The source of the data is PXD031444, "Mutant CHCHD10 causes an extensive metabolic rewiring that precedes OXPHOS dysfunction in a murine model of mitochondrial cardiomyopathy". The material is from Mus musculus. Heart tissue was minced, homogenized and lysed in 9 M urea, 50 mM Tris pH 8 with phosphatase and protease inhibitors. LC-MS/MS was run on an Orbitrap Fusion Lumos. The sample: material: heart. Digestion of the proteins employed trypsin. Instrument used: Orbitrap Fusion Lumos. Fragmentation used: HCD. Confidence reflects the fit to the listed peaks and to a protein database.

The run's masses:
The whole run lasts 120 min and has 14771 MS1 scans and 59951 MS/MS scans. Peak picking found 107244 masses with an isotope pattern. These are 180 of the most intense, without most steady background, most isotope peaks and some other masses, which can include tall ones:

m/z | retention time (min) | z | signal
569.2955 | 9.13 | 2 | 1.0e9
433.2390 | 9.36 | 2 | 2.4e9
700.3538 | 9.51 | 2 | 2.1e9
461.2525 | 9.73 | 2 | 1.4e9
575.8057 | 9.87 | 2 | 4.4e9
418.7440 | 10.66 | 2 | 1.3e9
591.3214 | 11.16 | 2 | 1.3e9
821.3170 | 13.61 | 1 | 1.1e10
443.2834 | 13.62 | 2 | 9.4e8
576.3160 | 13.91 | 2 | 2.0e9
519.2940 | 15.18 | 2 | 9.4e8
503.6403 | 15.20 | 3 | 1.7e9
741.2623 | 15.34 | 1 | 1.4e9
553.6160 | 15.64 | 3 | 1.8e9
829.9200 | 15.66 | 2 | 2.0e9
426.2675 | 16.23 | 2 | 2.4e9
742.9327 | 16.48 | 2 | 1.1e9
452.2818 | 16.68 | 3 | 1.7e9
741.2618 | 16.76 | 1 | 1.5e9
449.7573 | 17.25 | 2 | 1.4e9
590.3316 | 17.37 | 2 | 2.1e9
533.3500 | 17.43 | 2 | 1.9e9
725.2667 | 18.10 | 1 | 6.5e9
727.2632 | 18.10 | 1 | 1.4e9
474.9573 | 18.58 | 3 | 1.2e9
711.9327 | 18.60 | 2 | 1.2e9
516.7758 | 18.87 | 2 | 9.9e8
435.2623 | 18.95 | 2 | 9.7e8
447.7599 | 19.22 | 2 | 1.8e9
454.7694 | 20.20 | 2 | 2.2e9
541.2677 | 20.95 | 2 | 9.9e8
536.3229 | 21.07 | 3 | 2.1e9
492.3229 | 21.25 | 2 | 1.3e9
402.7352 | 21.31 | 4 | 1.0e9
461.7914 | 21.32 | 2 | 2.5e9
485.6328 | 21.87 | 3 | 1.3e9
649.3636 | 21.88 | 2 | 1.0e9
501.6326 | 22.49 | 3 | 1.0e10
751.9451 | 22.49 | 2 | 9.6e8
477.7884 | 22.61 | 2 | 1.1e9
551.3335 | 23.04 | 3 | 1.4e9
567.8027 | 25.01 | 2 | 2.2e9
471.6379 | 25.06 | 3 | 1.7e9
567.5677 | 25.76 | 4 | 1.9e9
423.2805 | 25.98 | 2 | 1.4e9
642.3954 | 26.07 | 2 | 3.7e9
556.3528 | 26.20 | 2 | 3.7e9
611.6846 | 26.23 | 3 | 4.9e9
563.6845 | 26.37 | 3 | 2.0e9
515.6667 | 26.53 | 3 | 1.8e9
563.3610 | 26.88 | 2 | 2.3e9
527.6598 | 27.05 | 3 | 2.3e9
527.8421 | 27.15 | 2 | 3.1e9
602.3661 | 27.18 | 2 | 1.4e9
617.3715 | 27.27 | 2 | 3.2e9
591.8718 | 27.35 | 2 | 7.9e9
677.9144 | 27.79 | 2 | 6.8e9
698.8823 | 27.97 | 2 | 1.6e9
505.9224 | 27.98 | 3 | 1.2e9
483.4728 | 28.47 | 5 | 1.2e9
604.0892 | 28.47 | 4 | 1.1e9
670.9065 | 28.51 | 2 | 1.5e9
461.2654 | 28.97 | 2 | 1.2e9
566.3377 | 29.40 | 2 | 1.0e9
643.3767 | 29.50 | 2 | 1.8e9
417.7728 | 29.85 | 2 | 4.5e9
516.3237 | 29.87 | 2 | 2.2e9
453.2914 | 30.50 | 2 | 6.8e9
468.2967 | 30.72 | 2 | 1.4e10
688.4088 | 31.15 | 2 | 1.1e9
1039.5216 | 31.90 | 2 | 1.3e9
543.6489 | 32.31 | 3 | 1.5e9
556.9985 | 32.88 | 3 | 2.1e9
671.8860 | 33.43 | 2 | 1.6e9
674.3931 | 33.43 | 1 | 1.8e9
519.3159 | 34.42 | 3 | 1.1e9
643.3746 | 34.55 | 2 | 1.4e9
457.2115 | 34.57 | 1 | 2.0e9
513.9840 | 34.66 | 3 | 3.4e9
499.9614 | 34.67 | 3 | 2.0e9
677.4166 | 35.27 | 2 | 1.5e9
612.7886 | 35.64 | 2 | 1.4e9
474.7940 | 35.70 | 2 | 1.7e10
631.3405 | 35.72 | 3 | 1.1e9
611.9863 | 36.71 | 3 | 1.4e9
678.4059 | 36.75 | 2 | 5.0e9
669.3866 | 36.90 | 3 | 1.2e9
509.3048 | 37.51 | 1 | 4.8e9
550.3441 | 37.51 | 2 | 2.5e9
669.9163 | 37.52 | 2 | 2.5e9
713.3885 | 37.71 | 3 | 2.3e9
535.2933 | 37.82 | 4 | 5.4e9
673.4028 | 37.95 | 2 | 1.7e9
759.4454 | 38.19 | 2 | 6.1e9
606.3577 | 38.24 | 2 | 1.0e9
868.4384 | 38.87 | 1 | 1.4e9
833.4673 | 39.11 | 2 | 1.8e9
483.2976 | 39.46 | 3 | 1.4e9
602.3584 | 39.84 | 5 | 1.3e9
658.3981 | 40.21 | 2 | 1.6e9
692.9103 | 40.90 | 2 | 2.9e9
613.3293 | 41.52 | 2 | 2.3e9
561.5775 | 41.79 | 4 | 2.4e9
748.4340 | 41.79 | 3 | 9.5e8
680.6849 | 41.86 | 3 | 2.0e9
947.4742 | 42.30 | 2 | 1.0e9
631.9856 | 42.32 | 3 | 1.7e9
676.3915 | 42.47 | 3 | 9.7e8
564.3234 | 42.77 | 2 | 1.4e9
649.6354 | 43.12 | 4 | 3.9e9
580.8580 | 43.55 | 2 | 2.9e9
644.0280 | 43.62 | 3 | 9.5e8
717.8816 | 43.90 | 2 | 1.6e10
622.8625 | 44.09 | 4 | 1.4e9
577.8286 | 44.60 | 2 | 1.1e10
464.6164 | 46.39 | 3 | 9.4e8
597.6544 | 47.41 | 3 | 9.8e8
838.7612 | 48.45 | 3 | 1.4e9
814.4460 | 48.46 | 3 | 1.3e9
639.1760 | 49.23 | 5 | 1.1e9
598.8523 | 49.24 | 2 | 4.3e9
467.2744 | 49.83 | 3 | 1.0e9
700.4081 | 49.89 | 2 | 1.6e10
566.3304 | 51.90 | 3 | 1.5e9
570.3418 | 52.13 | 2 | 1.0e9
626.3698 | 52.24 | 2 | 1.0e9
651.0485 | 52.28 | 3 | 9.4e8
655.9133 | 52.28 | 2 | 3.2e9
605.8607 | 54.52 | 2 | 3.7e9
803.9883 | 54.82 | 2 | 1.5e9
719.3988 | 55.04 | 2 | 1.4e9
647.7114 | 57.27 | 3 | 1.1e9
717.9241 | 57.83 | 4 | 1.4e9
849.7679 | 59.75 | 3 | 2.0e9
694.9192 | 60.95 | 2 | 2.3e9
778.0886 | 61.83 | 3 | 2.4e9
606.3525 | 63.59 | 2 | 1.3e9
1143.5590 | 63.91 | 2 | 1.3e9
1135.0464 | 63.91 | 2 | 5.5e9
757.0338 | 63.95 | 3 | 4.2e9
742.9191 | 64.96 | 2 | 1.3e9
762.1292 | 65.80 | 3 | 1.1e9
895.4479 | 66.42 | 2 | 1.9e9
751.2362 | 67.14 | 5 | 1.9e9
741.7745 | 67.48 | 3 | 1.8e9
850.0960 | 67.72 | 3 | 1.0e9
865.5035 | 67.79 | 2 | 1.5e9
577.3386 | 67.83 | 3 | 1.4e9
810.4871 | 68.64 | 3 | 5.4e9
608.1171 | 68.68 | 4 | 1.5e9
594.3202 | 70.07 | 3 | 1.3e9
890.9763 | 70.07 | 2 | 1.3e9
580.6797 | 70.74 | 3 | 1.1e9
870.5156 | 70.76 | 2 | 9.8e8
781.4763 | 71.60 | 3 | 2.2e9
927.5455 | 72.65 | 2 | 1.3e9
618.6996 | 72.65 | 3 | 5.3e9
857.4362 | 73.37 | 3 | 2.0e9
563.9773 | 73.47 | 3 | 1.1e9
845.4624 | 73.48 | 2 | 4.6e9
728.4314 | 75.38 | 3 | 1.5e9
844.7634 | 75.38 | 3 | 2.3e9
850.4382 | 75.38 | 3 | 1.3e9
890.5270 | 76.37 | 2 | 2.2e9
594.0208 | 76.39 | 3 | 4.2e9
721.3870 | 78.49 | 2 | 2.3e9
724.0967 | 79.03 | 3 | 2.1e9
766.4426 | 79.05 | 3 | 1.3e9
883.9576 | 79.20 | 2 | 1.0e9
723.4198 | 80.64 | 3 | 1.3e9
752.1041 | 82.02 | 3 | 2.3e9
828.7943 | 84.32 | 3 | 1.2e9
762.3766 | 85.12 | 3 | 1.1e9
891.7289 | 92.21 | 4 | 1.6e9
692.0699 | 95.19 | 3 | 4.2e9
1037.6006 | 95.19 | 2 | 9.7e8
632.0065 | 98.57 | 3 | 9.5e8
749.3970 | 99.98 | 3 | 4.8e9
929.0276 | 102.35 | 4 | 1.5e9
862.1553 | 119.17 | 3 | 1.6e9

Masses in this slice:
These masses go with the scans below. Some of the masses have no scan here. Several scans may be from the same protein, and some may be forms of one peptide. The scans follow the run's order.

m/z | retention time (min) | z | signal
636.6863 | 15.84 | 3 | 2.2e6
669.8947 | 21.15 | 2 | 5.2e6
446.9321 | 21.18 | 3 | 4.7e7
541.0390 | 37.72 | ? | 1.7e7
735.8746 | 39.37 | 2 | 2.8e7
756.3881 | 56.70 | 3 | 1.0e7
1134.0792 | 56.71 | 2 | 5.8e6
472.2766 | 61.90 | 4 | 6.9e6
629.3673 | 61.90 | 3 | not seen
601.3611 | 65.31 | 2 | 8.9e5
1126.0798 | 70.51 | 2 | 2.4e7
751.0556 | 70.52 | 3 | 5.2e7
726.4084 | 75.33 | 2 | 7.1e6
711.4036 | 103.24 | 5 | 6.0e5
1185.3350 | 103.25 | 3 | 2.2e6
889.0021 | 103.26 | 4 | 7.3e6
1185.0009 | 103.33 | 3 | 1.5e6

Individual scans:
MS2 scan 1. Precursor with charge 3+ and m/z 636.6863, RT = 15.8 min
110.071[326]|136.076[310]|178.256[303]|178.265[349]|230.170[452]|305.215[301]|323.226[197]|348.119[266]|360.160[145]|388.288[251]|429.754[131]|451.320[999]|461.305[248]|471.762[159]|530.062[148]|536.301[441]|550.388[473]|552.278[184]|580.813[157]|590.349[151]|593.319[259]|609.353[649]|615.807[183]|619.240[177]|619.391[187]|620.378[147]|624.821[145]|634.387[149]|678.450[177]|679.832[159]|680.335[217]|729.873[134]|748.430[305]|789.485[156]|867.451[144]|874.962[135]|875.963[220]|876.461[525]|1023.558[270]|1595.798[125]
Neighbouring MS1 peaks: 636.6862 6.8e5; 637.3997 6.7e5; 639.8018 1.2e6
Fragment annotation:
ion	m/z
y1	451.32
y2	550.39
y3	678.45
y6	1023.56
y7²⁺	580.81
b2	619.39
b3	748.43
b5²⁺	471.76
b7²⁺	615.81
b8²⁺	679.83
y4-NH3	789.49
H immonium	110.07
intact tag	305.22
b8²⁺ M+1	680.34
Peptide call: WK(+304.21)EHGC(+57.02)QQVK(+304.21) (confidence 0.99)
Source protein: Protein-glutamine gamma-glutamyltransferase 2 (Tgm2, P21981)

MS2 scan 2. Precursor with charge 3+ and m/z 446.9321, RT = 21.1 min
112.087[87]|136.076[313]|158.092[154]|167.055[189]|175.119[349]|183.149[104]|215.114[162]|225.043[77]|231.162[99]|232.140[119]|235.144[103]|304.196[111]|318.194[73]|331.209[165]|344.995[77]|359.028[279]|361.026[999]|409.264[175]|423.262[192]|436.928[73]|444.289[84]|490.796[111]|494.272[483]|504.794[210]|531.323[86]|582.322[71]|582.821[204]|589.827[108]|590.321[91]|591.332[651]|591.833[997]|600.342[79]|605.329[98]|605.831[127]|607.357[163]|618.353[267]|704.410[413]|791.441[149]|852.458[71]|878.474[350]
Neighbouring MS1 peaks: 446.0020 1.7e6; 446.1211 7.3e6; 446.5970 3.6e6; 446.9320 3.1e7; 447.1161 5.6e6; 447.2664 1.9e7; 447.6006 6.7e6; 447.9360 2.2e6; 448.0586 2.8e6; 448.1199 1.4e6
Fragment annotation:
ion	m/z
y1	175.12
y2	232.14
y3	331.21
y4	494.27
y5	607.36
y6	704.41
y7	791.44
y8	878.47
b1²⁺	231.16
b3²⁺	318.19
b5²⁺	423.26
b6²⁺	504.79
y1-NH3	158.09
y2-NH3	215.11
b2-NH3	531.32
b3-NH3	618.35
R-NH3 immonium	112.09
Y immonium	136.08
Peptide call: (+304.21)-RSSPIYVGR (confidence 0.99)
Source protein: Protein-glutamine gamma-glutamyltransferase 2 (Tgm2, P21981)

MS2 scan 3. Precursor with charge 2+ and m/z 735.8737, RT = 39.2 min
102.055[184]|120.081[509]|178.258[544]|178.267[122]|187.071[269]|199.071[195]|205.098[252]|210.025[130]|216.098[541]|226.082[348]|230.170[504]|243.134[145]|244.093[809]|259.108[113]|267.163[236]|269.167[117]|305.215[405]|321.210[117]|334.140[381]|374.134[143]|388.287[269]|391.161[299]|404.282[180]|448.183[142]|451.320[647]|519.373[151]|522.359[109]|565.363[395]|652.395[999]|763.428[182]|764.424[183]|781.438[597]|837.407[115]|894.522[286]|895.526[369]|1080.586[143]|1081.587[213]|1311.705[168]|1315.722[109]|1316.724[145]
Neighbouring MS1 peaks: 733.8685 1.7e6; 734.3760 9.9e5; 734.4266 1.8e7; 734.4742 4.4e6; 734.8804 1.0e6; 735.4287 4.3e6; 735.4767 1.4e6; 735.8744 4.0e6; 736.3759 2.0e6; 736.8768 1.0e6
Fragment annotation:
ion	m/z
y1	451.32
y2	565.36
y3	652.40
y4	781.44
y5	894.52
y7	1080.59
b2	244.09
b3	391.16
b4	448.18
y4-H2O	763.43
b2-H2O	226.08
b3-NH3	374.13
a2	216.10
int GE	187.07
int FG	205.10
int EL	243.13
int EFG	334.14
E immonium	102.06
F immonium	120.08
intact tag	305.22
Peptide call: NEFGELESNK(+304.21) (confidence 0.99)
Source protein: Protein-glutamine gamma-glutamyltransferase 2 (Tgm2, P21981)

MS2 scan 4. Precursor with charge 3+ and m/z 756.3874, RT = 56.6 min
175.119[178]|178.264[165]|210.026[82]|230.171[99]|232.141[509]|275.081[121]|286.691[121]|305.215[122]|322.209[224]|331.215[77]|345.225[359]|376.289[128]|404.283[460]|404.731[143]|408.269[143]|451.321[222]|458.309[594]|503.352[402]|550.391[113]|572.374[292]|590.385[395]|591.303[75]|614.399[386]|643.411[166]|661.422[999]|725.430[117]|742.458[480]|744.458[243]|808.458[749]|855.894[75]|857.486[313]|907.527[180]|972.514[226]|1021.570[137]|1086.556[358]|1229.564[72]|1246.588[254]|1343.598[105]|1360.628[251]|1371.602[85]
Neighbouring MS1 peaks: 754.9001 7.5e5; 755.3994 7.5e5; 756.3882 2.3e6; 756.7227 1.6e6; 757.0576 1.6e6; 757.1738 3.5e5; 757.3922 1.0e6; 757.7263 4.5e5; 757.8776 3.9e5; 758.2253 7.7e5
Fragment annotation:
ion	m/z
y1	175.12
y2	232.14
y3	345.23
y4	458.31
y6	614.40
y7	742.46
y8	857.49
y9	972.51
y10	1086.56
y11	1246.59
y12	1360.63
b1	404.28
b2	503.35
b3	590.39
b4	661.42
b5	808.46
b6	907.53
b7	1021.57
y7-NH3	725.43
y11-NH3	1229.56
y12-NH3	1343.60
b3-H2O	572.37
b4-H2O	643.41
b5-CH4SO	744.46
a1	376.29
int NC(+57.02)	275.08
intact tag	305.22
Peptide call: (+304.21)-VVSAM(+15.99)VNC(+57.02)NDDQGVLLGR (confidence 0.99)
Source protein: Protein-glutamine gamma-glutamyltransferase 2 (Tgm2, P21981)

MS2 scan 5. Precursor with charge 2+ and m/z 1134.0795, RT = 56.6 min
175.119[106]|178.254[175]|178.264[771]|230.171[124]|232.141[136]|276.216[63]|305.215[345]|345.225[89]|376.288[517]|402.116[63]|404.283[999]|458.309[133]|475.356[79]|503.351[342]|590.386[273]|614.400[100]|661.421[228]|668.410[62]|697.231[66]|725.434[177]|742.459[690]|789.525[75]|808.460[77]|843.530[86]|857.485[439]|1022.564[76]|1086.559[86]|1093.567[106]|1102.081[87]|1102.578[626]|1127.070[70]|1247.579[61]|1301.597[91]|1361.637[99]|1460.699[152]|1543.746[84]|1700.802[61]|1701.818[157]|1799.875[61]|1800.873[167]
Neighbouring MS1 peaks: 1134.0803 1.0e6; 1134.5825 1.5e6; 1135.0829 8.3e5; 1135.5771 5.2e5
The same neutral mass as scan 4, in a different charge state and at about the same time. Recurring here: that scan's y1, y2, y3, y4, y6, y7, y8 and y10.
Fragment annotation:
ion	m/z
y1	175.12
y2	232.14
y3	345.23
y4	458.31
y6	614.40
y7	742.46
y8	857.49
y10	1086.56
b1	404.28
b2	503.35
b3	590.39
b4	661.42
b5	808.46
y7-NH3	725.43
y16-CH4SO	1700.80
y17-CH4SO	1799.88
b6-CH4SO	843.53
a1	376.29
a2	475.36
p-CH4SO²⁺	1102.08
intact tag	305.22
Peptide call: (+304.21)-VVSAM(+15.99)VNC(+57.02)NDDQGVLLGR (confidence 0.99)
Source protein: Protein-glutamine gamma-glutamyltransferase 2 (Tgm2, P21981)

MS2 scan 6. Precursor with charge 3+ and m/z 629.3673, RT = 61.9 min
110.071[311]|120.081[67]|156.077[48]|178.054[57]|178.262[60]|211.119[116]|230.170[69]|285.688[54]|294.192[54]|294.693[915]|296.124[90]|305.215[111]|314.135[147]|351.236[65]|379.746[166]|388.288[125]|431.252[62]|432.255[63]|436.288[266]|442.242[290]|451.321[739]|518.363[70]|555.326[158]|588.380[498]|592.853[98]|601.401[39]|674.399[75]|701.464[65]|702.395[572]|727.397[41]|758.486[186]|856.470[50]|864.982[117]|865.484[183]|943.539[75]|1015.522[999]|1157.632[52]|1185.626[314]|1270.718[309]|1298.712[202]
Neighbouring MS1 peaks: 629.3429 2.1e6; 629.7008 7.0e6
Fragment annotation:
ion	m/z
y1	451.32
y2	588.38
y2²⁺	294.69
y3	701.46
y3²⁺	351.24
y4	758.49
y4²⁺	379.75
y5²⁺	436.29
y8²⁺	592.85
b4	442.24
b5	555.33
b6	702.40
b9	1015.52
b11	1185.63
b12	1298.71
b2-NH3	211.12
a6	674.40
a11	1157.63
a12	1270.72
int PTD-H2O	296.12
int PTD	314.14
H immonium	110.07
F immonium	120.08
intact tag	305.22
Peptide call: ARVDLFPTDIGLHK(+304.21) (confidence 0.99)
Source protein: Protein-glutamine gamma-glutamyltransferase 2 (Tgm2, P21981)

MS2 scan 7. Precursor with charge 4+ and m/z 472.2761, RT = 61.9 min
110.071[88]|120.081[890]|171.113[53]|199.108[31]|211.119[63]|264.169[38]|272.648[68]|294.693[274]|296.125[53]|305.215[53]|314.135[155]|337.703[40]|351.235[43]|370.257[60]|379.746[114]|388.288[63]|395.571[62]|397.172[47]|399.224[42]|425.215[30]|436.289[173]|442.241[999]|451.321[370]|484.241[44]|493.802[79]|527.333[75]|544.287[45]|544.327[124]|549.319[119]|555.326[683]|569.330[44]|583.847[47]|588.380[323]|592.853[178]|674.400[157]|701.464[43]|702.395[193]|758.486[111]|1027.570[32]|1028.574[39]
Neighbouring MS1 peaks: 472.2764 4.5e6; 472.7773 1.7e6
Same neutral mass as scan 6, at another charge and at about the same time. The peaks in common include scan 6's y2, y2²⁺, y3, y3²⁺, y4, y4²⁺, y5²⁺ and y8²⁺.
Fragment annotation:
ion	m/z
y1	451.32
y2	588.38
y2²⁺	294.69
y3	701.46
y3²⁺	351.24
y4	758.49
y4²⁺	379.75
y5²⁺	436.29
y6²⁺	493.80
y7²⁺	544.33
y8²⁺	592.85
y8³⁺	395.57
b4	442.24
b5	555.33
b6	702.40
y8-H2O²⁺	583.85
b2-NH3	211.12
b4-NH3	425.22
a5	527.33
a6	674.40
int IG	171.11
int PT	199.11
int PTD-H2O	296.13
int PTD	314.14
int DIGL	399.22
int PTDIG	484.24
H immonium	110.07
F immonium	120.08
intact tag	305.22
Peptide call: ARVDLFPTDIGLHK(+304.21) (confidence 0.99)
Source protein: Protein-glutamine gamma-glutamyltransferase 2 (Tgm2, P21981)

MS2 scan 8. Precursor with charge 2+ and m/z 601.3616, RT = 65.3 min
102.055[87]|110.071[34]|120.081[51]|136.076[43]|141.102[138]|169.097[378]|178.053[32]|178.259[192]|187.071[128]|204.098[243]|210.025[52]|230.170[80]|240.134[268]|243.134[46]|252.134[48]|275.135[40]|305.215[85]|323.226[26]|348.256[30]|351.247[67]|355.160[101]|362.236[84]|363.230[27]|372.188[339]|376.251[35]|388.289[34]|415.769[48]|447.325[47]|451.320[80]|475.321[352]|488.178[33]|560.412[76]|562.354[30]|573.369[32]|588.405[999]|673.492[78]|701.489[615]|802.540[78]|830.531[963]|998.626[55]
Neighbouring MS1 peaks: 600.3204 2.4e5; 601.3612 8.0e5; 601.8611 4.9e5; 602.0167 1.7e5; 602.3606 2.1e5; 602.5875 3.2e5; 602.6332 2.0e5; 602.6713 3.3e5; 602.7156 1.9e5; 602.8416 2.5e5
Fragment annotation:
ion	m/z
y2	204.10
y3	275.14
y4	372.19
b1	362.24
b2	475.32
b3	588.41
b4	701.49
b5	830.53
b7	998.63
y2-NH3	187.07
y4-NH3	355.16
a2	447.33
a3	560.41
a4	673.49
a5	802.54
int PA-CO	141.10
int PA	169.10
int PAA	240.13
int IE	243.13
E immonium	102.06
intact tag	305.22
Peptide call: (+304.21)-GLLIEPAAN (confidence 0.99)
Source protein: Protein-glutamine gamma-glutamyltransferase 2 (Tgm2, P21981)

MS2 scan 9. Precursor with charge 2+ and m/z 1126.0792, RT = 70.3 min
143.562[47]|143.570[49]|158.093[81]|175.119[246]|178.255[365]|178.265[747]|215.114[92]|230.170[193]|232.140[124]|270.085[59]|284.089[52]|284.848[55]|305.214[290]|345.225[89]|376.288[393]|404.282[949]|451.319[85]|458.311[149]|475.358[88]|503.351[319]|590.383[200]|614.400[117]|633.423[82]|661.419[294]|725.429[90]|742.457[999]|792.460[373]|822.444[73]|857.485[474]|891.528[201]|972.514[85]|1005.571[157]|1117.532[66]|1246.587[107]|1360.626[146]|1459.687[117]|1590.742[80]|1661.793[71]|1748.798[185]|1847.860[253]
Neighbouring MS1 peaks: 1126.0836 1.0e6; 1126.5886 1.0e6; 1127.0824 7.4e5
Against scan 4, the neutral mass is about 16.00 Da lighter. Shared peaks include scan 4's y3, y4, y6, y7, y8, y9, y11 and y12. Shifted by that mass: that scan's b5 to 792.46, b6 to 891.53, b7 to 1005.57.
Fragment annotation:
ion	m/z
y1	175.12
y2	232.14
y3	345.23
y4	458.31
y6	614.40
y7	742.46
y8	857.49
y9	972.51
y11	1246.59
y12	1360.63
y13	1459.69
y14	1590.74
y16	1748.80
y17	1847.86
b1	404.28
b2	503.35
b3	590.38
b4	661.42
b5	792.46
b6	891.53
b7	1005.57
y1-NH3	158.09
y2-NH3	215.11
y7-NH3	725.43
a1	376.29
a2	475.36
a4	633.42
intact tag	305.21
Peptide call: (+304.21)-VVSAMVNC(+57.02)NDDQGVLLGR (confidence 0.99)
Source protein: Protein-glutamine gamma-glutamyltransferase 2 (Tgm2, P21981)

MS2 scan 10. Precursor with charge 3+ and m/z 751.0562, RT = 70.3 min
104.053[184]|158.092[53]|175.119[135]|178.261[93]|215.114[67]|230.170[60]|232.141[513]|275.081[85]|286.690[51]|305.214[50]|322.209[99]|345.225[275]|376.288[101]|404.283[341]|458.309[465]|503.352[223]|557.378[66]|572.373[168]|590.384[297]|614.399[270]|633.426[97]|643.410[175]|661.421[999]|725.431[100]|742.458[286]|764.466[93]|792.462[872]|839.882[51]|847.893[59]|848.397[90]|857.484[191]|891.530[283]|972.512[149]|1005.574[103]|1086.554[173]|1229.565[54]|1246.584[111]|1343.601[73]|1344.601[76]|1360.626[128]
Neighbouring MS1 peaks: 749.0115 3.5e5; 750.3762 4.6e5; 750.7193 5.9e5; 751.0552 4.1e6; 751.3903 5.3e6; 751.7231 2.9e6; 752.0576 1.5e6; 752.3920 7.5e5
The same neutral mass as scan 9, in a different charge state and at about the same time. Shared peaks include that scan's y3, y4, y6, y7, y8, y9, y11 and y12.
Fragment annotation:
ion	m/z
y1	175.12
y2	232.14
y3	345.23
y4	458.31
y5	557.38
y6	614.40
y7	742.46
y8	857.48
y9	972.51
y10	1086.55
y11	1246.58
y12	1360.63
b1	404.28
b2	503.35
b3	590.38
b4	661.42
b5	792.46
b6	891.53
b7	1005.57
y1-NH3	158.09
y2-NH3	215.11
y7-NH3	725.43
y11-NH3	1229.57
y12-NH3	1343.60
b3-H2O	572.37
b4-H2O	643.41
a1	376.29
a4	633.43
a5	764.47
int NC(+57.02)	275.08
M immonium	104.05
intact tag	305.21
y12-NH3 M+1	1344.60
Peptide call: (+304.21)-VVSAMVNC(+57.02)NDDQGVLLGR (confidence 0.99)
Source protein: Protein-glutamine gamma-glutamyltransferase 2 (Tgm2, P21981)

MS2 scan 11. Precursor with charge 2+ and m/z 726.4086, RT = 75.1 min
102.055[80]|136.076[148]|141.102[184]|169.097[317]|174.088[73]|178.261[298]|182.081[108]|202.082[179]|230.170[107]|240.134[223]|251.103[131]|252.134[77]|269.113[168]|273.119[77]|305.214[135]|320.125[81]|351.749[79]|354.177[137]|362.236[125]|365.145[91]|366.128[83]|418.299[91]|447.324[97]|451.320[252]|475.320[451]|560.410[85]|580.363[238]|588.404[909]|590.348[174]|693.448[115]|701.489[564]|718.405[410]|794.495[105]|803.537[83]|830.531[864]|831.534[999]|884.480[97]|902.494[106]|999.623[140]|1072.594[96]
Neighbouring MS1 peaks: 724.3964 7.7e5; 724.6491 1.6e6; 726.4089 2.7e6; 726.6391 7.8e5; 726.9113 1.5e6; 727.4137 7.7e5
Relative to scan 8, the neutral mass is about 250.09 Da heavier. Shared peaks include scan 8's b1, b2, b3, b4 and b5.
Fragment annotation:
ion	m/z
y1	182.08
y2	269.11
b1	362.24
b2	475.32
b3	588.40
b4	701.49
b5	830.53
y2-H2O	251.10
y3-H2O	365.15
y3-NH3	366.13
a2	447.32
a3	560.41
int PA-CO	141.10
int PA	169.10
int NS-CO	174.09
int NS	202.08
int PAA	240.13
int ANS	273.12
int PAAN	354.18
E immonium	102.06
Y immonium	136.08
intact tag	305.21
Peptide call: (+304.21)-GLLIEPAANSY (confidence 0.99)
Source protein: Protein-glutamine gamma-glutamyltransferase 2 (Tgm2, P21981)

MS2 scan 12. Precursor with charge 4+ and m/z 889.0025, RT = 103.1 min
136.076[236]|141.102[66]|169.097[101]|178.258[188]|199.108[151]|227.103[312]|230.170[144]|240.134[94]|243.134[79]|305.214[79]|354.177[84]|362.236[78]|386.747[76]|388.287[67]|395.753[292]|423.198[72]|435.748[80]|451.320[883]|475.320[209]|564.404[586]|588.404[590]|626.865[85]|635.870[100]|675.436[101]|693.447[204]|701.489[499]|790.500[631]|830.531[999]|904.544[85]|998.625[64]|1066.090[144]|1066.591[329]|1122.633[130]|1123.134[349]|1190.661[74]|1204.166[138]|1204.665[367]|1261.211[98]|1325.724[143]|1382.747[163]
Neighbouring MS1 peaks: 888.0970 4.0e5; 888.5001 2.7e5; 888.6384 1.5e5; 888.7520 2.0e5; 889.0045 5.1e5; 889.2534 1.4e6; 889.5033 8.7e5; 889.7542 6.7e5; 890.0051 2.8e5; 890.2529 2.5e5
Relative to scan 11, this peptide measures about 2101.18 Da heavier. Shared peaks include that scan's b1, b2, b3, b4 and b5.
Fragment annotation:
ion	m/z
y1	451.32
y2	564.40
y3	693.45
y4	790.50
y4²⁺	395.75
y5	904.54
b1	362.24
b2	475.32
b3	588.40
b4	701.49
b5	830.53
b7	998.63
b17²⁺	1066.09
b18²⁺	1122.63
b19²⁺	1204.17
y3-H2O	675.44
y4-H2O²⁺	386.75
int PA-CO	141.10
int PA	169.10
int EP-CO	199.11
int EP	227.10
int PAA	240.13
int IE	243.13
int PAAN	354.18
Y immonium	136.08
intact tag	305.21
b17²⁺ M+1	1066.59
b19²⁺ M+1	1204.67
Peptide call: (+304.21)-GLLIEPAANSYLLAERDLYLENPEIK(+304.21) (confidence 0.99)
Source protein: Protein-glutamine gamma-glutamyltransferase 2 (Tgm2, P21981)

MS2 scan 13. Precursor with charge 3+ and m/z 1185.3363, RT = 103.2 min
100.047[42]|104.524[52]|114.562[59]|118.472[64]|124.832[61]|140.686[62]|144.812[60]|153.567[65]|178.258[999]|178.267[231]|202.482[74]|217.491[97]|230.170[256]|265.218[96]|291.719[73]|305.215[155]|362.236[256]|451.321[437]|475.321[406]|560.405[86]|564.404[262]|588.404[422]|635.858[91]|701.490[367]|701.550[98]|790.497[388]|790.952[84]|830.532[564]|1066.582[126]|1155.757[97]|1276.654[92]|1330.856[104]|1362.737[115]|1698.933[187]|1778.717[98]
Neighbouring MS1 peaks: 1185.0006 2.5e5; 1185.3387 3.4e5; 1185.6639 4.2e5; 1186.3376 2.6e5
Fragment annotation:
ion	m/z
y1	451.32
y2	564.40
y4	790.50
b1	362.24
b2	475.32
b3	588.40
b4	701.49
b5	830.53
a3	560.41
intact tag	305.22
Peptide call: (+304.21)-GLLIEPAANSYLLAERDLYLENPEIK(+304.21) isolated at M+1 (confidence 0.45); or (+304.21)-GLLIEPAAN(+0.98)SYLLAERDLYLENPEIK(+304.21) (confidence 0.40)
Either deamidation, or the instrument picked a heavier isotope.
Source protein: Protein-glutamine gamma-glutamyltransferase 2 (Tgm2, P21981)

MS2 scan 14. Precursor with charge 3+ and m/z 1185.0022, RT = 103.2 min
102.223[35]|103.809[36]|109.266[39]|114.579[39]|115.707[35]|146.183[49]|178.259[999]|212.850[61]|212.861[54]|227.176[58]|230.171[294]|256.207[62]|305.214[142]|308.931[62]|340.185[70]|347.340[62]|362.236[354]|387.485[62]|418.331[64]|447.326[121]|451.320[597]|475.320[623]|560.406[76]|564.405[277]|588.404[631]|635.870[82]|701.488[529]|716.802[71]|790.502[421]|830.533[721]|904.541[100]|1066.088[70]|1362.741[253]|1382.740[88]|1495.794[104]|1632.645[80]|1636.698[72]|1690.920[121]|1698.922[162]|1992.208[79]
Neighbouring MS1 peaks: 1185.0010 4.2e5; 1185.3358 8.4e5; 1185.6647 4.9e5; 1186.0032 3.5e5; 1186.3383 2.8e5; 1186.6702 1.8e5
Same neutral mass as scan 12, at another charge and at about the same time. Shared peaks include scan 12's b3, b4, b5, b17²⁺, y1, y2, y4 and y5.
Fragment annotation:
ion	m/z
y1	451.32
y2	564.41
y4	790.50
y5	904.54
b1	362.24
b2	475.32
b3	588.40
b4	701.49
b5	830.53
b17²⁺	1066.09
a2	447.33
a3	560.41
int LL	227.18
int IEP	340.19
intact tag	305.21
Peptide call: (+304.21)-GLLIEPAANSYLLAERDLYLENPEIK(+304.21) (confidence 0.90)
Source protein: Protein-glutamine gamma-glutamyltransferase 2 (Tgm2, P21981)

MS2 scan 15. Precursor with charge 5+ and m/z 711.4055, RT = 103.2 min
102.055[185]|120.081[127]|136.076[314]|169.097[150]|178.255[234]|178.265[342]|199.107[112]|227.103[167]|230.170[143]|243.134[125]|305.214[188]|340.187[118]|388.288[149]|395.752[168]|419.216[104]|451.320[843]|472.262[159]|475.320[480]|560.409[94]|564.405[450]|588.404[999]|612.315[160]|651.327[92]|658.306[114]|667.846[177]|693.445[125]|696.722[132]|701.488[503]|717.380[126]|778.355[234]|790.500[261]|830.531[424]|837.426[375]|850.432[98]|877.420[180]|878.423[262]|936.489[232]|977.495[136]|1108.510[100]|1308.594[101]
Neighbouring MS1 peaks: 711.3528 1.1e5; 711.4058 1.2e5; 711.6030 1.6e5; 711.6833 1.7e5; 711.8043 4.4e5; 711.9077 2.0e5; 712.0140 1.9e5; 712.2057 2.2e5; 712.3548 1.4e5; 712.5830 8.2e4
The same neutral mass as scan 14, at another charge and at about the same time. The peaks in common include that scan's b2, b3, b4, b5, y1, y2 and y4.
Fragment annotation:
ion	m/z
y1	451.32
y2	564.41
y3	693.45
y4	790.50
y4²⁺	395.75
b2	475.32
b3	588.40
b4	701.49
b5	830.53
a3	560.41
int PA	169.10
int EP-CO	199.11
int EP	227.10
int IE	243.13
int IEP	340.19
E immonium	102.06
Y immonium	136.08
intact tag	305.21
Peptide call: (+304.21)-GLLIEPAANSYLLAERDLYLENPEIK(+304.21) (confidence 0.90)
Source protein: Protein-glutamine gamma-glutamyltransferase 2 (Tgm2, P21981)

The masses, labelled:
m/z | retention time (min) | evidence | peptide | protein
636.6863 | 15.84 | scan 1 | WK(+304.21)EHGC(+57.02)QQVK(+304.21) | Tgm2
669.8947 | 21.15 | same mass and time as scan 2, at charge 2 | (+304.21)-RSSPIYVGR | Tgm2
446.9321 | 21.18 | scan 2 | (+304.21)-RSSPIYVGR | Tgm2
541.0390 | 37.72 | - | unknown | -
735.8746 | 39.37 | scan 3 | NEFGELESNK(+304.21) | Tgm2
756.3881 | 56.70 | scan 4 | (+304.21)-VVSAM(+15.99)VNC(+57.02)NDDQGVLLGR | Tgm2
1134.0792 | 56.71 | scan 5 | (+304.21)-VVSAM(+15.99)VNC(+57.02)NDDQGVLLGR | Tgm2
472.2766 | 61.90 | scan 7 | ARVDLFPTDIGLHK(+304.21) | Tgm2
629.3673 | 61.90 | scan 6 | ARVDLFPTDIGLHK(+304.21) | Tgm2
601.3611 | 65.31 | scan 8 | (+304.21)-GLLIEPAAN | Tgm2
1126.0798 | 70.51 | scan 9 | (+304.21)-VVSAMVNC(+57.02)NDDQGVLLGR | Tgm2
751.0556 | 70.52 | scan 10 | (+304.21)-VVSAMVNC(+57.02)NDDQGVLLGR | Tgm2
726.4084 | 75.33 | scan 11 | (+304.21)-GLLIEPAANSY | Tgm2
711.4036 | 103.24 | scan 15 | (+304.21)-GLLIEPAANSYLLAERDLYLENPEIK(+304.21) | Tgm2
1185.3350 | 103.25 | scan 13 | (+304.21)-GLLIEPAANSYLLAERDLYLENPEIK(+304.21) isolated at M+1 (uncertain) | Tgm2
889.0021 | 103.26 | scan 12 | (+304.21)-GLLIEPAANSYLLAERDLYLENPEIK(+304.21) | Tgm2
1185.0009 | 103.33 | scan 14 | (+304.21)-GLLIEPAANSYLLAERDLYLENPEIK(+304.21) | Tgm2

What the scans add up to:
- Scans 1, 2, 3, 4, 5, 6, 7, 8, 9, 10, 11, 12, 13, 14 and 15: 8 peptides of Protein-glutamine gamma-glutamyltransferase 2 (Tgm2, P21981). These scans cover residues 214-240, 264-273, 318-327, 564-589 and 649-662 of its 686 residues.